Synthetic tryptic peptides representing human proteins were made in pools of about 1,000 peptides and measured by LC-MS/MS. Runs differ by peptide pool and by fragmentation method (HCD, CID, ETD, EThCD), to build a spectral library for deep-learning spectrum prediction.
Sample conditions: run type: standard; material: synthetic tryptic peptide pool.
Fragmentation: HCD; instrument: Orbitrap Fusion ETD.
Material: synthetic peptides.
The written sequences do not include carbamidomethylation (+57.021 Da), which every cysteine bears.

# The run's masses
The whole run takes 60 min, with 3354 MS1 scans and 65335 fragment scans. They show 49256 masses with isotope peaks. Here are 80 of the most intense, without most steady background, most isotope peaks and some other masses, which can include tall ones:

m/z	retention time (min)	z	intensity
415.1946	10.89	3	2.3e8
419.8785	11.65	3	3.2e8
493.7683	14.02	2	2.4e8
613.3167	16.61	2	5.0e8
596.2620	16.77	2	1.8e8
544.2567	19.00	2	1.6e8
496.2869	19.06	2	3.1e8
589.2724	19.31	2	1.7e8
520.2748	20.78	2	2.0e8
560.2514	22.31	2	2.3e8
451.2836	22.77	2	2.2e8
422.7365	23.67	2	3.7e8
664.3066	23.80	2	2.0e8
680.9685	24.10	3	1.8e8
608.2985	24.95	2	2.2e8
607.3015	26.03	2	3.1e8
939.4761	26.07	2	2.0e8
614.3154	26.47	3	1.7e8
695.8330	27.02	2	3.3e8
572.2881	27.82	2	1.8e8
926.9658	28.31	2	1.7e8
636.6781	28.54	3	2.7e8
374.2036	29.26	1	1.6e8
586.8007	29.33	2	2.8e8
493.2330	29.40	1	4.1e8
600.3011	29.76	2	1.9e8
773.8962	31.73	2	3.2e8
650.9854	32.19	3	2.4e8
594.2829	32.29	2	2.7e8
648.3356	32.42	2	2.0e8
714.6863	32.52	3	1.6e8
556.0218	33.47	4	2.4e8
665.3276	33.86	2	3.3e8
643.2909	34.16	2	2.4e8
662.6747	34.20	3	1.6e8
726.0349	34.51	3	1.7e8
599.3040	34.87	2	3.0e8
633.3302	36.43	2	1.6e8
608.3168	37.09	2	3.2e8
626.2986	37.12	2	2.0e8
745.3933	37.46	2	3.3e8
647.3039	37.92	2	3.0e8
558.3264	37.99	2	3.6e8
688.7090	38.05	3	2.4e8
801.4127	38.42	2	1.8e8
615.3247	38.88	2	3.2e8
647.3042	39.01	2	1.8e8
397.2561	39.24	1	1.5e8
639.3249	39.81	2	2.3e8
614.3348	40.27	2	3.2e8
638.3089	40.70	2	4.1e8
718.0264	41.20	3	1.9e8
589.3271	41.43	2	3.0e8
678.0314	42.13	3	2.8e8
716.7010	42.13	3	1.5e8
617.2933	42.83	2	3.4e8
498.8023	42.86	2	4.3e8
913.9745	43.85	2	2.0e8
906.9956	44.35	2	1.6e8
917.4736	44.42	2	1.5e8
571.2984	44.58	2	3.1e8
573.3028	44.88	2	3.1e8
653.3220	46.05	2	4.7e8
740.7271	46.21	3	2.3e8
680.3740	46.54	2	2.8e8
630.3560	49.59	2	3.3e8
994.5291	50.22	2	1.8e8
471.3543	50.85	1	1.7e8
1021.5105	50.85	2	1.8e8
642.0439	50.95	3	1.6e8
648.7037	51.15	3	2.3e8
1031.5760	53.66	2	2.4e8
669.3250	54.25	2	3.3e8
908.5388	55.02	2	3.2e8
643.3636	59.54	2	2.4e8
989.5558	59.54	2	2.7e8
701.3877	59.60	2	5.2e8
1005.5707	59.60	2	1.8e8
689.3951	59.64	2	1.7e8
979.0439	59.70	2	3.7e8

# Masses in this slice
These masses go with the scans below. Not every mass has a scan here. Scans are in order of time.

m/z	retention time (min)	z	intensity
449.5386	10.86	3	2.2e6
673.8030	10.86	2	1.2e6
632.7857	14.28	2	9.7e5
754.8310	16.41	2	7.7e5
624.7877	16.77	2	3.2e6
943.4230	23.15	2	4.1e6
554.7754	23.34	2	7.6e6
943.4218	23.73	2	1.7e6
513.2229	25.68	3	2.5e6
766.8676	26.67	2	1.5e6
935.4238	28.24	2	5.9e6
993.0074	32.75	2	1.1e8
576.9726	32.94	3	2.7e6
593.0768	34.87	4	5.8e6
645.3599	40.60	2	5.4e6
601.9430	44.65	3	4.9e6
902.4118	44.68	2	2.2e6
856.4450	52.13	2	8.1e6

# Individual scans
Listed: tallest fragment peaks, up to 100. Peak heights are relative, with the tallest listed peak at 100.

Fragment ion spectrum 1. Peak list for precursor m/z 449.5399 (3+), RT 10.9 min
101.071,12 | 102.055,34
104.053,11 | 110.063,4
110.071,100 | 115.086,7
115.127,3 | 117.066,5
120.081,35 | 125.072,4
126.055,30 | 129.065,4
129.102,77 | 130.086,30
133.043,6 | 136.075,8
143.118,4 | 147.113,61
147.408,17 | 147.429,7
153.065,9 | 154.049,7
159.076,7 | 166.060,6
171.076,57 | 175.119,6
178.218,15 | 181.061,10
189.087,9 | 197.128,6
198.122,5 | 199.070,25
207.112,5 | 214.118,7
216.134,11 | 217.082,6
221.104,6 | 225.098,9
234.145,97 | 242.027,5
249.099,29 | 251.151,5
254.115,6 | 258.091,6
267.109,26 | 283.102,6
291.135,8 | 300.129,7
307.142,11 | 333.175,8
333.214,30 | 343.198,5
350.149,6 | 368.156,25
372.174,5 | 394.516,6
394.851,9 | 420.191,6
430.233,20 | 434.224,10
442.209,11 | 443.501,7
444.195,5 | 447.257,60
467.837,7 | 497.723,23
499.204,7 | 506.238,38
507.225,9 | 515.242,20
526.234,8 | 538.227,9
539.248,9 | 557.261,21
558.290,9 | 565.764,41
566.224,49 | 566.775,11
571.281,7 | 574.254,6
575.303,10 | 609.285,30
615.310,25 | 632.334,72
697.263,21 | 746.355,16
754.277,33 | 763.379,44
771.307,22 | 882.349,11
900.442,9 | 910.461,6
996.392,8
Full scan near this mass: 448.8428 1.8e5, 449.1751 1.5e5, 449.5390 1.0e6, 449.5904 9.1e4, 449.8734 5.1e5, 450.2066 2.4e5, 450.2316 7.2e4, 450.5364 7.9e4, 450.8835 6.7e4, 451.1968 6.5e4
Assignment: ESTEHMGQNVSK, near certain
Fragment ions: 101.071 -> imm(Q), 102.055 -> a1, 104.053 -> imm(M), 110.071 -> imm(H), 129.102 -> y1-H2O, 130.086 -> y1-NH3, 147.113 -> y1, 189.087 -> a2, 199.070 -> b2-H2O, 214.118 -> int NV, 216.134 -> y2-H2O, 217.082 -> b2, 234.145 -> y2, 249.099 -> int EH-H2O, 267.109 -> int EH, 300.129 -> int GQN, 333.214 -> y3, 350.149 -> int TEH-H2O, 368.156 -> int TEH, 430.233 -> y4-NH3, 442.209 -> y8-NH3^2, 447.257 -> y4, 499.204 -> int TEHM, 506.238 -> y9-H2O^2, 515.242 -> y9^2, 557.261 -> y10-NH3^2, 558.290 -> y5-NH3, 565.764 -> y10^2, 566.224 -> b5-H2O, 609.285 -> y11^2, 615.310 -> y6-NH3, 632.334 -> y6, 697.263 -> b6-H2O, 746.355 -> y7-NH3, 754.277 -> b7-H2O, 763.379 -> y7, 882.349 -> b8-H2O, 900.442 -> y8, 996.392 -> b9-H2O

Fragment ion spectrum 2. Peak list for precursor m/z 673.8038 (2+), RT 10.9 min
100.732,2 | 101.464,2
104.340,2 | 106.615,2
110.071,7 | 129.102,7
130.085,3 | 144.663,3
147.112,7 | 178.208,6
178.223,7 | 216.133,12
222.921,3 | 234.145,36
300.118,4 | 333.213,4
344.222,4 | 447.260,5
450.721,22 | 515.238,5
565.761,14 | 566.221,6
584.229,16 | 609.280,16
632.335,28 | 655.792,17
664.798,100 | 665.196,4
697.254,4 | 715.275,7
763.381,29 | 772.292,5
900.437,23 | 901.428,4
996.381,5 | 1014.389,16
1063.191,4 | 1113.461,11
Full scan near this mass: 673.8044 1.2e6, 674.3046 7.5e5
Same neutral mass as scan 1, in a different charge state and at about the same time. Shared peaks include scan 1's y3, y4, y6, y7, y8, y9^2, y10^2 and y11^2.
Assignment: ESTEHMGQNVSK, near certain
Fragment ions: 110.071 -> imm(H), 129.102 -> y1-H2O, 130.085 -> y1-NH3, 147.112 -> y1, 216.133 -> y2-H2O, 234.145 -> y2, 300.118 -> b3-H2O, 333.213 -> y3, 447.260 -> y4, 450.721 -> y8^2, 515.238 -> y9^2, 565.761 -> y10^2, 566.221 -> b5-H2O, 584.229 -> b5, 609.280 -> y11^2, 632.335 -> y6, 664.798 -> precursor-H2O^2, 697.254 -> b6-H2O, 715.275 -> b6, 763.381 -> y7, 772.292 -> b7, 900.437 -> y8, 901.428 -> y8 iso1, 996.381 -> b9-H2O, 1014.389 -> b9, 1113.461 -> b10

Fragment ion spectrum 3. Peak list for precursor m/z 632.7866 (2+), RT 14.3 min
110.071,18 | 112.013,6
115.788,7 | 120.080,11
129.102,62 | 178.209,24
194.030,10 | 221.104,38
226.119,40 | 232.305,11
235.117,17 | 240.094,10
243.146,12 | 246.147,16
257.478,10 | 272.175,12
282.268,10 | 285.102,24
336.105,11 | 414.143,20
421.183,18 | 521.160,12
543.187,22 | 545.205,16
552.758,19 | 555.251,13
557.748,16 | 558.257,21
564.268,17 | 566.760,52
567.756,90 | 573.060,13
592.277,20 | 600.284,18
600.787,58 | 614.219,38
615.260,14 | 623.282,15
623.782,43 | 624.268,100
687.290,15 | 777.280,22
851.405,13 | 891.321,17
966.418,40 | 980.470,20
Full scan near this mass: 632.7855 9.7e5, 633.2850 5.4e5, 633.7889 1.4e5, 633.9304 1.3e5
Assignment: M[+15.9949]HEEAYNKLN, near certain
Fragment ions: 110.071 -> imm(H), 221.104 -> b2-CH4SO, 246.147 -> y2, 285.102 -> b2, 414.143 -> b3, 543.187 -> b4, 557.748 -> b9-H2O^2, 558.257 -> b9-NH3^2, 566.760 -> b9^2, 600.787 -> precursor-CH4SO^2, 614.219 -> b5, 623.782 -> precursor-H2O^2, 624.268 -> precursor-NH3^2, 777.280 -> b6, 851.405 -> y7, 891.321 -> b7, 980.470 -> y8

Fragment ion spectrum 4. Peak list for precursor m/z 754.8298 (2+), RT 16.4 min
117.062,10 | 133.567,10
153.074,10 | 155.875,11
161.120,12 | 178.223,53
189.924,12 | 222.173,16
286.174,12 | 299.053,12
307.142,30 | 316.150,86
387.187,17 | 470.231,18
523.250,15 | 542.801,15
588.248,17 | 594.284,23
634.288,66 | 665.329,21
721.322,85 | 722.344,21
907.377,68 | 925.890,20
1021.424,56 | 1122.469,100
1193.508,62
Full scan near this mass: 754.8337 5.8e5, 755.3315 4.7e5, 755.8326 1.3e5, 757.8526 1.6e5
Assignment: SDIATNGESPTECK, near certain
Fragment ions: 286.174 -> int IAT, 307.142 -> y2, 316.150 -> b3, 387.187 -> b4, 470.231 -> b5-H2O, 588.248 -> y11-H2O^2, 634.288 -> y5, 721.322 -> y6, 907.377 -> y8, 1021.424 -> y9, 1122.469 -> y10, 1193.508 -> y11

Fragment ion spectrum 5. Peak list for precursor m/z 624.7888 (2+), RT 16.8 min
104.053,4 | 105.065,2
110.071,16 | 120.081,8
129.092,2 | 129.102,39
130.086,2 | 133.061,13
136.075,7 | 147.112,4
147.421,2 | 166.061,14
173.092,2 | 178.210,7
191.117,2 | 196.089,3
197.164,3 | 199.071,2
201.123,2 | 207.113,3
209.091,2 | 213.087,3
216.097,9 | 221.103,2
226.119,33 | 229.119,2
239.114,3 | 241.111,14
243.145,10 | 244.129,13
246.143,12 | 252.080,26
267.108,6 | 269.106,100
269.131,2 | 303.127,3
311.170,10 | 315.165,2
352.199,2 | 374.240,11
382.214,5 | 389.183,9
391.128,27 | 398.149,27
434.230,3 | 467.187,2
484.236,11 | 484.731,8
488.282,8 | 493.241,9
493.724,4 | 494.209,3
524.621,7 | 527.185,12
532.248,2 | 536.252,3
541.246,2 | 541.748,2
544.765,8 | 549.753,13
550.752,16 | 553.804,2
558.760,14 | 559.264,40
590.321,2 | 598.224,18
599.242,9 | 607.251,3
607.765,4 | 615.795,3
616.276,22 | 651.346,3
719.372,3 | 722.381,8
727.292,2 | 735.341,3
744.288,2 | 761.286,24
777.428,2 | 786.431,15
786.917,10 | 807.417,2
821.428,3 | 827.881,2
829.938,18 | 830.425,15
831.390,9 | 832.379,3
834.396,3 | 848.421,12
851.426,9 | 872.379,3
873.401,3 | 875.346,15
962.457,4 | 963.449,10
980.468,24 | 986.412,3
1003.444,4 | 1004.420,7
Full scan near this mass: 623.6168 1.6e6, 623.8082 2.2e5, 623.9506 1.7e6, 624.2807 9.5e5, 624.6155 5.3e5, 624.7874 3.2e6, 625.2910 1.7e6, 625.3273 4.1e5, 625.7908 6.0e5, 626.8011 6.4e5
Compared with scan 3, the neutral mass is about 16.00 Da lighter. Recurring here: scan 3's y2 and y8. Shifted by that mass: scan 3's b2 to 269.106, b3 to 398.149, b4 to 527.185, b5 to 598.224, b6 to 761.286.
Assignment: MHEEAYNKLN, near certain
Fragment ions: 104.053 -> imm(M), 110.071 -> imm(H), 133.061 -> y1, 136.075 -> imm(Y), 229.119 -> y2-NH3, 239.114 -> int HE-CO, 241.111 -> a2, 243.145 -> int NK, 246.143 -> y2, 267.108 -> int HE, 269.106 -> b2, 374.240 -> y3, 398.149 -> b3, 467.187 -> int HEEA, 488.282 -> y4, 527.185 -> b4, 549.753 -> b9-H2O^2, 550.752 -> y9-NH3^2, 558.760 -> b9^2, 559.264 -> y9^2, 598.224 -> b5, 616.276 -> precursor-NH3^2, 651.346 -> y5, 722.381 -> y6, 761.286 -> b6, 834.396 -> y7-NH3, 851.426 -> y7, 962.457 -> y8-H2O, 963.449 -> y8-NH3, 980.468 -> y8, 986.412 -> b8-NH3

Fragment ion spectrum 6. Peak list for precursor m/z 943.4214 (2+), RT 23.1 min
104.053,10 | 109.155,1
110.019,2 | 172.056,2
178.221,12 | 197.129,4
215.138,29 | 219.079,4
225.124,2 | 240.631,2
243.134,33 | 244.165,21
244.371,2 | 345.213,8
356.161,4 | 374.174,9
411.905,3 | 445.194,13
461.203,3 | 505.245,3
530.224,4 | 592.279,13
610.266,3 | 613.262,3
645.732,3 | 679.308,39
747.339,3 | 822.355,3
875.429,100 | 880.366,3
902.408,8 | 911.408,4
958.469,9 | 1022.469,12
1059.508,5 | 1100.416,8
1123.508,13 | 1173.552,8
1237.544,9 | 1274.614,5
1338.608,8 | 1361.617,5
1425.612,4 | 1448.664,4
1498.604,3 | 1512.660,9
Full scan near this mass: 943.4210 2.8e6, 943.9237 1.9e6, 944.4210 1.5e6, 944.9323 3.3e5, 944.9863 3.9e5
Assignment: EIMSSTNTM[+15.9949]PVSSCTPK, near certain
Fragment ions: 104.053 -> imm(M), 197.129 -> int PV, 215.138 -> a2, 219.079 -> int MS, 225.124 -> b2-H2O, 243.134 -> b2, 244.165 -> y2, 345.213 -> y3, 356.161 -> b3-H2O, 374.174 -> b3, 461.203 -> b4, 505.245 -> y4, 530.224 -> b5-H2O, 592.279 -> y5, 610.266 -> y11-H2O^2, 679.308 -> y6, 822.355 -> y15^2, 875.429 -> y8, 911.408 -> precursor-CH4SO^2, 958.469 -> y9-CH4SO, 1022.469 -> y9, 1059.508 -> y10-CH4SO, 1123.508 -> y10, 1173.552 -> y11-CH4SO, 1237.544 -> y11, 1274.614 -> y12-CH4SO, 1338.608 -> y12, 1361.617 -> y13-CH4SO, 1425.612 -> y13, 1448.664 -> y14-CH4SO, 1512.660 -> y14

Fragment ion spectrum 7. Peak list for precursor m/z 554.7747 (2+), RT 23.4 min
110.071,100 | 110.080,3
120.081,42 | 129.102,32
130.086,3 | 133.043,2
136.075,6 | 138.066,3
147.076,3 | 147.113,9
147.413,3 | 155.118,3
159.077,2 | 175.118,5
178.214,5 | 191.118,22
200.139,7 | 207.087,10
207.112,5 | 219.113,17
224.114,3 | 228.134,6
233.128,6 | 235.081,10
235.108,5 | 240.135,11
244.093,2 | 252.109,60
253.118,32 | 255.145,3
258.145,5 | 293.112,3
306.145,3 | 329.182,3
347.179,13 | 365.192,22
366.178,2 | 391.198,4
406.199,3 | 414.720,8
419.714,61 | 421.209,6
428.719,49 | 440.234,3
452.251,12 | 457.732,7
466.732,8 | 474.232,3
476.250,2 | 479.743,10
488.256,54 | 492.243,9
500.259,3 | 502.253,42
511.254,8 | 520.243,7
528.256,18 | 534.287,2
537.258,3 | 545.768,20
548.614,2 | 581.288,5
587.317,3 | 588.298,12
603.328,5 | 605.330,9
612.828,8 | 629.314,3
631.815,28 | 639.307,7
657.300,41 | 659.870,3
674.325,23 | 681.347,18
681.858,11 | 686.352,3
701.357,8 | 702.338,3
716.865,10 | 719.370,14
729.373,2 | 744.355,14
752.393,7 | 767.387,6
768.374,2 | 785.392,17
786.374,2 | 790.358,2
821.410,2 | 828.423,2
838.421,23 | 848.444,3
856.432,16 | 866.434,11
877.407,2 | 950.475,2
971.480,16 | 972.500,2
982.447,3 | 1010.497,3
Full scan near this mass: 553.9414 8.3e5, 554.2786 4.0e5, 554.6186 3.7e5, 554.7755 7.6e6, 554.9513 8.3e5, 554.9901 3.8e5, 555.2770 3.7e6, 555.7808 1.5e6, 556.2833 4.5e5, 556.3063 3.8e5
Assignment: HNIYEKAFS, near certain
Fragment ions: 110.071 -> imm(H), 120.081 -> imm(F), 136.075 -> imm(Y), 191.118 -> int AF-CO, 200.139 -> int KA, 219.113 -> int AF, 224.114 -> a2, 228.134 -> int NI, 235.081 -> b2-NH3, 235.108 -> y2-H2O, 240.135 -> int EK-H2O, 252.109 -> b2, 253.118 -> y2, 258.145 -> int EK, 293.112 -> int YE, 306.145 -> y3-H2O, 329.182 -> int EKA, 347.179 -> b3-H2O, 365.192 -> b3, 391.198 -> int NIY, 406.199 -> int IYE, 419.714 -> b7-H2O^2, 421.209 -> int YEK, 428.719 -> b7^2, 452.251 -> y4, 476.250 -> int EKAF, 492.243 -> int YEKA, 500.259 -> a4, 502.253 -> b8^2, 520.243 -> int NIYE, 528.256 -> b4, 534.287 -> int IYEK, 545.768 -> precursor-H2O^2, 581.288 -> y5, 657.300 -> b5, 744.355 -> y6, 767.387 -> b6-H2O, 768.374 -> b6-NH3, 785.392 -> b6, 838.421 -> b7-H2O, 856.432 -> b7, 971.480 -> y8, 972.500 -> y8 iso1

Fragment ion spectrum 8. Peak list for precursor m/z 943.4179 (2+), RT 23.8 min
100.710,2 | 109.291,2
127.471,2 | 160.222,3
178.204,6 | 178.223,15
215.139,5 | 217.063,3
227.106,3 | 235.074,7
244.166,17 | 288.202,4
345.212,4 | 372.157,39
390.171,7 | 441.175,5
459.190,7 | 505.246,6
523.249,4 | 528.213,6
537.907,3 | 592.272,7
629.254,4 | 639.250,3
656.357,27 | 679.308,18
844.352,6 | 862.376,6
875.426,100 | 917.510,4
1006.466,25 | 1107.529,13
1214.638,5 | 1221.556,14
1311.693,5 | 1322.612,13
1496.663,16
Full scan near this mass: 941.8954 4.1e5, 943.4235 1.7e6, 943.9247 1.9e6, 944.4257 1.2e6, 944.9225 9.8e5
Same precursor as scan 6. A modification may sit on another residue here, which would move the fragments between the two sites. Shared peaks include that scan's y2, y3, y4, y5, y6 and y8.
Assignment: EIM[+15.9949]SSTNTMPVSSCTPK, near certain
Fragment ions: 215.139 -> a2, 217.063 -> int M[+15.9949]S-H2O, 235.074 -> int M[+15.9949]S, 244.166 -> y2, 345.212 -> y3, 372.157 -> b3-H2O, 390.171 -> b3, 459.190 -> b4-H2O, 505.246 -> y4, 592.272 -> y5, 679.308 -> y6, 862.376 -> b8-H2O, 875.426 -> y8, 1006.466 -> y9, 1107.529 -> y10, 1221.556 -> y11, 1322.612 -> y12, 1496.663 -> y14

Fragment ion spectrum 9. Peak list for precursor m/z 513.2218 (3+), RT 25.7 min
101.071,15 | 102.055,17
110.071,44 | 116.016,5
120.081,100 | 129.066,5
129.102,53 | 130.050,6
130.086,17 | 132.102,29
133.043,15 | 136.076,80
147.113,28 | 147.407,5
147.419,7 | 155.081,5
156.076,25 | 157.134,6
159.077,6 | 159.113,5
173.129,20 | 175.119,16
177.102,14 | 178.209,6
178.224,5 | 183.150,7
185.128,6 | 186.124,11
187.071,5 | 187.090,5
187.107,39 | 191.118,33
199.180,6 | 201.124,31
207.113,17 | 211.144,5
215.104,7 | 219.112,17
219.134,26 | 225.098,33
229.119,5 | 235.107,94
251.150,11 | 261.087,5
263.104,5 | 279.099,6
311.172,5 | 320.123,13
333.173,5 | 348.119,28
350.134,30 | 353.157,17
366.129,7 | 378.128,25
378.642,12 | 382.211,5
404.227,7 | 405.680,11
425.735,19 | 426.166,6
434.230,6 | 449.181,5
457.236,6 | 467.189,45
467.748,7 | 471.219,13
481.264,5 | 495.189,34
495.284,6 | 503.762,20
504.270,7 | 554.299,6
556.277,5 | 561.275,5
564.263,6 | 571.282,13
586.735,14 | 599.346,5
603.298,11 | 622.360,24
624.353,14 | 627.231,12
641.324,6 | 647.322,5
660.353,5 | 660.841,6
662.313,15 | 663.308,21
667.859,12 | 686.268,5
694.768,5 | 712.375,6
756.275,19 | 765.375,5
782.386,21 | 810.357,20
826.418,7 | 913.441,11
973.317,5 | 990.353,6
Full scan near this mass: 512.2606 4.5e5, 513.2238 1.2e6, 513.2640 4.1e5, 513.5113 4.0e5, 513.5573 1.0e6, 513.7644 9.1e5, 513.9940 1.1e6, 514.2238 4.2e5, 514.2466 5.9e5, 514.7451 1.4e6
Assignment: SHQCNECGKAFSL, near certain
Fragment ions: 101.071 -> imm(Q), 102.055 -> imm(E), 110.071 -> imm(H), 120.081 -> imm(F), 132.102 -> y1, 133.043 -> imm(C(cam)), 201.124 -> y2-H2O, 219.134 -> y2, 225.098 -> b2, 353.157 -> b3, 378.642 -> b6^2, 404.227 -> int GKAF, 586.735 -> b10^2, 622.360 -> y6, 627.231 -> b5, 756.275 -> b6, 782.386 -> y7, 973.317 -> b8

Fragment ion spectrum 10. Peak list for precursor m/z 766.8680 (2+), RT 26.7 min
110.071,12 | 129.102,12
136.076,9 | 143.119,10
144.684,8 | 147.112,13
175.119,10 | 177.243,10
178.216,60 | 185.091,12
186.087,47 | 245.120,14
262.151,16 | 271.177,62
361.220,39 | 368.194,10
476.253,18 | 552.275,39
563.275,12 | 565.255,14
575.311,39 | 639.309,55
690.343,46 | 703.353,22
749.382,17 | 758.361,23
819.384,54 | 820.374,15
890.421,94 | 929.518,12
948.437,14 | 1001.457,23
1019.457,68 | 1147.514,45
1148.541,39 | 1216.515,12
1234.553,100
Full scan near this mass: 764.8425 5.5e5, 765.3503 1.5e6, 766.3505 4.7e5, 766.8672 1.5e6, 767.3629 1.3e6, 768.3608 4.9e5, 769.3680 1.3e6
Assignment: GAGLSQEAEDVDVSR, very likely
Fragment ions: 175.119 -> y1, 186.087 -> b3, 245.120 -> y2-NH3, 262.151 -> y2, 361.220 -> y3, 368.194 -> b5-H2O, 476.253 -> y4, 565.255 -> y10-H2O^2, 575.311 -> y5, 690.343 -> y6, 758.361 -> precursor-NH3^2, 819.384 -> y7, 820.374 -> y7 iso1, 890.421 -> y8, 1001.457 -> y9-H2O, 1019.457 -> y9, 1147.514 -> y10, 1234.553 -> y11

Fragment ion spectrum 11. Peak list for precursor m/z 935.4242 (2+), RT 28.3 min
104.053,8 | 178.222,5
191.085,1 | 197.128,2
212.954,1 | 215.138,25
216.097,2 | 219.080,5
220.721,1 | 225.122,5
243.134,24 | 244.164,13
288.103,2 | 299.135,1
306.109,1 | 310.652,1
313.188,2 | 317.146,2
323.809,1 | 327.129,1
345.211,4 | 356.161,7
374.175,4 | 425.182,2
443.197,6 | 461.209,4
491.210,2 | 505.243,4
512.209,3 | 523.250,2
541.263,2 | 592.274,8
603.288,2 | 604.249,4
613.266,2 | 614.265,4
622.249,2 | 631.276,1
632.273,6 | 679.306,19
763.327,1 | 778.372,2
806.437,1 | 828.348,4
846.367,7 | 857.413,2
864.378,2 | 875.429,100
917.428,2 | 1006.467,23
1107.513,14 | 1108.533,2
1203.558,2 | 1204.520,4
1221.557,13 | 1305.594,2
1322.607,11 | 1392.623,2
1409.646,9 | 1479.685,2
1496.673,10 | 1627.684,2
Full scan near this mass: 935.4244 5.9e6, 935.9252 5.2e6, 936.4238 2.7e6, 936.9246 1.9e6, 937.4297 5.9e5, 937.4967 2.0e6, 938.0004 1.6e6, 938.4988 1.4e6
Compared with scan 8, this peptide measures about 15.99 Da lighter. Recurring here: scan 8's y5, y6, y8, y9, y10, y11, y12 and y14. Shifted by that mass: that scan's b3 to 374.175.
Assignment: EIMSSTNTMPVSSCTPK, near certain
Fragment ions: 104.053 -> imm(M), 191.085 -> int MS-CO, 197.128 -> int PV, 215.138 -> a2, 216.097 -> int TN, 219.080 -> int MS, 225.122 -> b2-H2O, 243.134 -> b2, 244.164 -> y2, 288.103 -> int MSS-H2O, 299.135 -> int TNT-H2O, 306.109 -> int MSS, 317.146 -> int TNT, 345.211 -> y3, 356.161 -> b3-H2O, 374.175 -> b3, 443.197 -> b4-H2O, 461.209 -> b4, 505.243 -> y4, 592.274 -> y5, 631.276 -> b6-H2O, 632.273 -> int PVSSCT, 679.306 -> y6, 763.327 -> b7, 778.372 -> y7, 846.367 -> b8-H2O, 857.413 -> y8-H2O, 864.378 -> b8, 875.429 -> y8, 1006.467 -> y9, 1107.513 -> y10, 1108.533 -> y10 iso1, 1203.558 -> y11-H2O, 1204.520 -> y11-NH3, 1221.557 -> y11, 1305.594 -> y12-NH3, 1322.607 -> y12, 1392.623 -> y13-NH3, 1409.646 -> y13, 1496.673 -> y14, 1627.684 -> y15

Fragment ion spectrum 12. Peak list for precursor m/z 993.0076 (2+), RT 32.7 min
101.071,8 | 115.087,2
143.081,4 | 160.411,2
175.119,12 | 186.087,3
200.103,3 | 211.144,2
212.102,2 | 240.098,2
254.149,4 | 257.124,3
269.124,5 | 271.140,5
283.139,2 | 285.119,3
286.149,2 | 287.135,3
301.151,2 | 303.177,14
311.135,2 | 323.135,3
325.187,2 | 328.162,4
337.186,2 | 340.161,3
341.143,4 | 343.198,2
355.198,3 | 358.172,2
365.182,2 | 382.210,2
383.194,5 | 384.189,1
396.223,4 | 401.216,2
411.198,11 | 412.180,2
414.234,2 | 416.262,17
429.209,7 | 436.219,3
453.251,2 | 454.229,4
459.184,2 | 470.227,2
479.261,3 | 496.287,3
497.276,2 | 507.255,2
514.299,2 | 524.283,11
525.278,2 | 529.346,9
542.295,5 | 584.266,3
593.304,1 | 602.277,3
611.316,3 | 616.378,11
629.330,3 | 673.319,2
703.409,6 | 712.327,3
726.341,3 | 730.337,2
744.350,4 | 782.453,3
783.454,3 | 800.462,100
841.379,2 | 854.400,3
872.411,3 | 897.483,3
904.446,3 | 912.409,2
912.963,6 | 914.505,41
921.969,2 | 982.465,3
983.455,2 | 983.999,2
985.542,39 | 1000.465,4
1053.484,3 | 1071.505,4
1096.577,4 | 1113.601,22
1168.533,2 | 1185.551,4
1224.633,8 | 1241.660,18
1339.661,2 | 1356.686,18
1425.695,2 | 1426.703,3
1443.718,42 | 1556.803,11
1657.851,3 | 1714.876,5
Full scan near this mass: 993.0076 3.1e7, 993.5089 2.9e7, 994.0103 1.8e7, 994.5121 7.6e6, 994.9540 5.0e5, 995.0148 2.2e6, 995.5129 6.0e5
Assignment: AAQGTLSDQQANPSSLLQR, near certain
Fragment ions: 101.071 -> imm(Q), 115.087 -> a2, 143.081 -> b2, 175.119 -> y1, 186.087 -> int QG, 200.103 -> int AQ, 212.102 -> int NP, 257.124 -> int QQ, 269.124 -> int QGT-H2O, 271.140 -> b3, 283.139 -> int ANP, 286.149 -> y2-NH3, 287.135 -> int QGT, 303.177 -> y2, 311.135 -> b4-NH3, 328.162 -> b4, 358.172 -> int AQGT, 401.216 -> a5, 411.198 -> b5-H2O, 412.180 -> b5-NH3, 416.262 -> y3, 429.209 -> b5, 459.184 -> int SDQQ, 514.299 -> a6, 524.283 -> b6-H2O, 525.278 -> b6-H2O iso1, 529.346 -> y4, 542.295 -> b6, 611.316 -> b7-H2O, 616.378 -> y5, 629.330 -> b7, 703.409 -> y6, 726.341 -> b8-H2O, 744.350 -> b8, 782.453 -> y7-H2O, 800.462 -> y7, 854.400 -> b9-H2O, 872.411 -> b9, 897.483 -> y8-NH3, 912.963 -> y17-H2O^2, 914.505 -> y8, 921.969 -> y17^2, 982.465 -> b10-H2O, 983.455 -> b10-H2O iso1, 983.999 -> precursor-H2O^2, 985.542 -> y9, 1000.465 -> b10, 1071.505 -> b11, 1096.577 -> y10-NH3, 1113.601 -> y10, 1168.533 -> b12-NH3, 1185.551 -> b12, 1224.633 -> y11-NH3, 1241.660 -> y11, 1339.661 -> y12-NH3, 1356.686 -> y12, 1426.703 -> y13-NH3, 1443.718 -> y13, 1556.803 -> y14, 1657.851 -> y15, 1714.876 -> y16

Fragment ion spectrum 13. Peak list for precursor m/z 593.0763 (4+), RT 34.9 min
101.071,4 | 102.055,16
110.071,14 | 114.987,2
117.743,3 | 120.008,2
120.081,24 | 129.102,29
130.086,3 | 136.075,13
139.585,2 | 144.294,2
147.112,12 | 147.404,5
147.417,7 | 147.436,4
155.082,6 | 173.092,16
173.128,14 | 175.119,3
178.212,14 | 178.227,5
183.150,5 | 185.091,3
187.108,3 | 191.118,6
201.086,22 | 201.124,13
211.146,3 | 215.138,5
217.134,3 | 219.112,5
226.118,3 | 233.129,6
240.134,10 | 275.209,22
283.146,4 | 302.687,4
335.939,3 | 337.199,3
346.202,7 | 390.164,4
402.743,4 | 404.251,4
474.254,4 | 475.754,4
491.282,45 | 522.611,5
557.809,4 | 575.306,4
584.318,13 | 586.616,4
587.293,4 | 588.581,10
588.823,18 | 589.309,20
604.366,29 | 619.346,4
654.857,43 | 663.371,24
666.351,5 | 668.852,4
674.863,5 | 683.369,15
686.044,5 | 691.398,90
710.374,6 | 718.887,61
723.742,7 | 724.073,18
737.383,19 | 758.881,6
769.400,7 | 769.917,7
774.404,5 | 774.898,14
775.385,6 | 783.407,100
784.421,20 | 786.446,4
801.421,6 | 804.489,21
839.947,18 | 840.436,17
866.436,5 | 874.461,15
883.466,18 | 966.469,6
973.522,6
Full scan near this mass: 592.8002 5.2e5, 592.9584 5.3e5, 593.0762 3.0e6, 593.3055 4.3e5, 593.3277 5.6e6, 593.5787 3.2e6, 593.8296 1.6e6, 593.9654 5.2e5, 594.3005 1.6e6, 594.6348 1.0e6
Assignment: AELNKQIVHFQQELSLSEKK, near certain
Fragment ions: 101.071 -> imm(Q), 102.055 -> imm(E), 110.071 -> imm(H), 120.081 -> imm(F), 129.102 -> y1-H2O, 130.086 -> y1-NH3, 147.112 -> y1, 173.092 -> a2, 173.128 -> int LS-CO, 201.086 -> b2, 201.124 -> int LS, 275.209 -> y2, 302.687 -> y5^2, 337.199 -> y6-H2O^2, 346.202 -> y6^2, 402.743 -> y7^2, 404.251 -> y3, 474.254 -> y4-NH3, 491.282 -> y4, 522.611 -> b13^3, 588.581 -> precursor-H2O^4, 588.823 -> precursor-NH3^4, 589.309 -> b15^3, 604.366 -> y5, 654.857 -> b11^2, 666.351 -> b6-H2O, 668.852 -> y11^2, 686.044 -> y17^3, 691.398 -> y6, 710.374 -> b12-NH3^2, 718.887 -> b12^2, 723.742 -> y18^3, 737.383 -> y12^2, 774.404 -> b13-H2O^2, 774.898 -> b13-NH3^2, 783.407 -> b13^2, 804.489 -> y7, 839.947 -> b14^2, 840.436 -> b14^2 iso1, 874.461 -> b15-H2O^2, 883.466 -> b15^2

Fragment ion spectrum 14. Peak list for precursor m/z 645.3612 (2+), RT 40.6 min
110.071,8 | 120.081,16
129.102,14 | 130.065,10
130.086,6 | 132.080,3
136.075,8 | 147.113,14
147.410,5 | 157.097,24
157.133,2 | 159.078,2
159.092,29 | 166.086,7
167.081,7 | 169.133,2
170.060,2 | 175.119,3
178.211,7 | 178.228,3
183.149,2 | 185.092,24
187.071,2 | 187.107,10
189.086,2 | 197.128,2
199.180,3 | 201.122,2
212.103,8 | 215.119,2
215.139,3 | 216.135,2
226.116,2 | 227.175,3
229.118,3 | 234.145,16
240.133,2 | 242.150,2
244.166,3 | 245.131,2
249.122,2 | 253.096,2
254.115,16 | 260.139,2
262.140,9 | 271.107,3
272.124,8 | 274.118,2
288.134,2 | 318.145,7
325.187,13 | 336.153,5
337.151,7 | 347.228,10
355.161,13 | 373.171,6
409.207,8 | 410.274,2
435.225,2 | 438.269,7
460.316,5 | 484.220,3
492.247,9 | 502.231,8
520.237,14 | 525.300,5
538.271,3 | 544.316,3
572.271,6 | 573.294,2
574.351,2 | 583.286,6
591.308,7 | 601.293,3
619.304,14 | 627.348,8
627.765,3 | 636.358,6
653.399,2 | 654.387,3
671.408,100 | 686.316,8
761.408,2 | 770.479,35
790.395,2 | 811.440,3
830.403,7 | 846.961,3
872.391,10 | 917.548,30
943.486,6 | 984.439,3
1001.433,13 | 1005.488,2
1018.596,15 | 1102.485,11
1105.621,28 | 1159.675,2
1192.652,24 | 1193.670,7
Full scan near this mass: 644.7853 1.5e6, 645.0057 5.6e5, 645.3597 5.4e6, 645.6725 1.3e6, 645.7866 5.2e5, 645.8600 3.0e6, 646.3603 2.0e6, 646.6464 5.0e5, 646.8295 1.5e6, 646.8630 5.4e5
Assignment: PSSTFVPNILSK, near certain
Fragment ions: 120.081 -> imm(F), 129.102 -> y1-H2O, 130.086 -> y1-NH3, 147.113 -> y1, 157.097 -> a2, 167.081 -> b2-H2O, 169.133 -> int VP-CO, 185.092 -> b2, 189.086 -> int ST, 197.128 -> int VP, 199.180 -> int IL-CO, 201.122 -> int LS, 212.103 -> int PN, 216.135 -> y2-H2O, 227.175 -> int IL, 234.145 -> y2, 249.122 -> int TF, 254.115 -> b3-H2O, 272.124 -> b3, 318.145 -> int STF-H2O, 325.187 -> int PNI, 336.153 -> int STF, 347.228 -> y3, 355.161 -> b4-H2O, 373.171 -> b4, 435.225 -> int STFV, 438.269 -> int PNIL, 460.316 -> y4, 492.247 -> a5, 502.231 -> b5-H2O, 520.237 -> b5, 525.300 -> int PNILS, 544.316 -> y10-H2O^2, 574.351 -> y5, 591.308 -> a6, 601.293 -> b6-H2O, 619.304 -> b6, 636.358 -> precursor-H2O^2, 653.399 -> y6-H2O, 654.387 -> y6-NH3, 671.408 -> y6, 770.479 -> y7, 830.403 -> b8, 917.548 -> y8, 943.486 -> b9, 1018.596 -> y9, 1105.621 -> y10, 1192.652 -> y11, 1193.670 -> y11 iso1

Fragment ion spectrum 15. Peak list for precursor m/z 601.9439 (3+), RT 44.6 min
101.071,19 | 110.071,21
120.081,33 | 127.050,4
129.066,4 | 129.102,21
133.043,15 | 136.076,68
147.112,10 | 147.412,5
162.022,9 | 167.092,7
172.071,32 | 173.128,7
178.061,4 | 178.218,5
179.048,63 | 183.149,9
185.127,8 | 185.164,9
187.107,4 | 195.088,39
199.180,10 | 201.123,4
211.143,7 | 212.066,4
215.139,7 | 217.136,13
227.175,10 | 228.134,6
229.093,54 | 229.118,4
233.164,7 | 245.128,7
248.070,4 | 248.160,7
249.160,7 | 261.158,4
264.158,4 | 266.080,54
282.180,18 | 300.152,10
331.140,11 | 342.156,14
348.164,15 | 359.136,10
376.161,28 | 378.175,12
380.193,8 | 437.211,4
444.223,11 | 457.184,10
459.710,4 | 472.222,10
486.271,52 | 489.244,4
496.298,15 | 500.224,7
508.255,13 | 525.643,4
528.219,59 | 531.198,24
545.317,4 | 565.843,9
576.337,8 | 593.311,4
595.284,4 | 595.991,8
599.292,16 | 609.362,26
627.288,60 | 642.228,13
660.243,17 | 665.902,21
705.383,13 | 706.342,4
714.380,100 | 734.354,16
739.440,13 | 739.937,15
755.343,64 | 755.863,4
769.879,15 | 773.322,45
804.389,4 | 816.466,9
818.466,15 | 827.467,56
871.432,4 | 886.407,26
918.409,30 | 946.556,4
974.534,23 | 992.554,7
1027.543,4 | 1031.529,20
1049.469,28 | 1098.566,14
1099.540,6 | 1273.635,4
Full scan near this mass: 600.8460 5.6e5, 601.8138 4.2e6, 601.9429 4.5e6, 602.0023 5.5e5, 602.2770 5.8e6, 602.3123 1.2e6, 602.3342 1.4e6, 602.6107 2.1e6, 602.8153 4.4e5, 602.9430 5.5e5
Assignment: GHFDAVQYLLEHGASC, near certain
Fragment ions: 101.071 -> imm(Q), 110.071 -> imm(H), 120.081 -> imm(F), 129.066 -> int GA, 133.043 -> imm(C(cam)), 136.076 -> imm(Y), 167.092 -> a2, 179.048 -> y1, 195.088 -> b2, 199.180 -> int LL-CO, 227.175 -> int LL, 228.134 -> int VQ, 229.093 -> b4^2, 248.070 -> y2-H2O, 266.080 -> y2, 342.156 -> b3, 378.175 -> b7^2, 380.193 -> int LEH, 437.211 -> int LEHG, 457.184 -> b4, 459.710 -> b8^2, 500.224 -> a5, 528.219 -> b5, 531.198 -> y5, 599.292 -> a6, 627.288 -> b6, 642.228 -> y6-H2O, 660.243 -> y6, 734.354 -> b13^2, 755.343 -> b7, 769.879 -> b14^2, 773.322 -> y7, 804.389 -> b15-H2O^2, 886.407 -> y8, 918.409 -> b8, 1049.469 -> y9, 1273.635 -> b11

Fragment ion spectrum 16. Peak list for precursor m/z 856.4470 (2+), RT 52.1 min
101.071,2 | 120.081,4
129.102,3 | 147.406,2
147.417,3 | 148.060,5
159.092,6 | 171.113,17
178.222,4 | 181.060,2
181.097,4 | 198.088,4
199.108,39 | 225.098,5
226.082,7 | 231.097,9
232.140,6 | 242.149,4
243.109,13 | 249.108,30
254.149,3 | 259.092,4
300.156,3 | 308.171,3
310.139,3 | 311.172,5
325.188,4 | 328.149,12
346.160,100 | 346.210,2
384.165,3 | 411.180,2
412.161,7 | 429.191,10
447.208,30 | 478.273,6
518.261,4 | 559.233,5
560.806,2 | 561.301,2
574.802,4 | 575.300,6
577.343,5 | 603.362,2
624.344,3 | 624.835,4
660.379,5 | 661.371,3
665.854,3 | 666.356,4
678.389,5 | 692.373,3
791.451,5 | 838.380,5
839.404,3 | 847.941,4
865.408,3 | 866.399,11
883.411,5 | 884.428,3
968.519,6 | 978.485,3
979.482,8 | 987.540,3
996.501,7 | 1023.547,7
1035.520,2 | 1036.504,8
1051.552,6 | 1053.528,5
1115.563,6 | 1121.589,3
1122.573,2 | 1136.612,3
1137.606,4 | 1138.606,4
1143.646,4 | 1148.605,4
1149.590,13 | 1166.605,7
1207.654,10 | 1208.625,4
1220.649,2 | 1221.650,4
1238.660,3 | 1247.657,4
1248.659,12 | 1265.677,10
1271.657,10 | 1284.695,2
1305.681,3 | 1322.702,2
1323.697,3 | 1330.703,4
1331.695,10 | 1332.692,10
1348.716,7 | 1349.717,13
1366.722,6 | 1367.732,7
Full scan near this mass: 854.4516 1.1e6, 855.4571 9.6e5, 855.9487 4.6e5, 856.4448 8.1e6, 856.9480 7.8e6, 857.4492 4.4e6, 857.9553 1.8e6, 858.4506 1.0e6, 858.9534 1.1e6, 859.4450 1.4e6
Assignment: QNWFLGHLGLVTPTE, near certain
Fragment ions: 101.071 -> a1, 120.081 -> imm(F), 148.060 -> y1, 159.092 -> imm(W), 171.113 -> int LG, 181.097 -> int TP-H2O, 199.108 -> int TP, 225.098 -> b2-H2O, 226.082 -> b2-NH3, 231.097 -> y2-H2O, 243.109 -> b2, 249.108 -> y2, 300.156 -> int TPT, 308.171 -> int LGH, 328.149 -> y3-H2O, 346.160 -> y3, 411.180 -> b3-H2O, 412.161 -> b3-NH3, 429.191 -> b3, 447.208 -> y4, 518.261 -> b9-H2O^2, 559.233 -> b4-NH3, 574.802 -> b10-H2O^2, 575.300 -> b10-NH3^2, 624.344 -> b11-H2O^2, 624.835 -> b11-NH3^2, 865.408 -> b7-H2O, 866.399 -> b7-NH3, 883.411 -> b7, 884.428 -> b7 iso1, 968.519 -> a8, 978.485 -> b8-H2O, 979.482 -> b8-NH3, 996.501 -> b8, 1023.547 -> y10, 1035.520 -> b9-H2O, 1036.504 -> b9-NH3, 1053.528 -> b9, 1138.606 -> a10, 1148.605 -> b10-H2O, 1149.590 -> b10-NH3, 1166.605 -> b10, 1247.657 -> b11-H2O, 1248.659 -> b11-NH3, 1265.677 -> b11, 1348.716 -> b12-H2O, 1366.722 -> b12, 1367.732 -> b12 iso1

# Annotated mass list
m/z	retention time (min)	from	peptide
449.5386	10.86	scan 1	ESTEHMGQNVSK
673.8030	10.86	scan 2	ESTEHMGQNVSK
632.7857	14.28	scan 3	M[+15.9949]HEEAYNKLN
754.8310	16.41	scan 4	SDIATNGESPTECK
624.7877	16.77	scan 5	MHEEAYNKLN
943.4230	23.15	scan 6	EIMSSTNTM[+15.9949]PVSSCTPK
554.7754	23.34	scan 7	HNIYEKAFS
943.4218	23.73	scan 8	EIM[+15.9949]SSTNTMPVSSCTPK
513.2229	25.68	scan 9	SHQCNECGKAFSL
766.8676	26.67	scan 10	GAGLSQEAEDVDVSR
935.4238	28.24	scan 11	EIMSSTNTMPVSSCTPK
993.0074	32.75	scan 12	AAQGTLSDQQANPSSLLQR
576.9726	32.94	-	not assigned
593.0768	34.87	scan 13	AELNKQIVHFQQELSLSEKK
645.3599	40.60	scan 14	PSSTFVPNILSK
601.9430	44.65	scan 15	GHFDAVQYLLEHGASC
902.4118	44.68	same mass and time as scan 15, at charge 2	GHFDAVQYLLEHGASC
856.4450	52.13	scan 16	QNWFLGHLGLVTPTE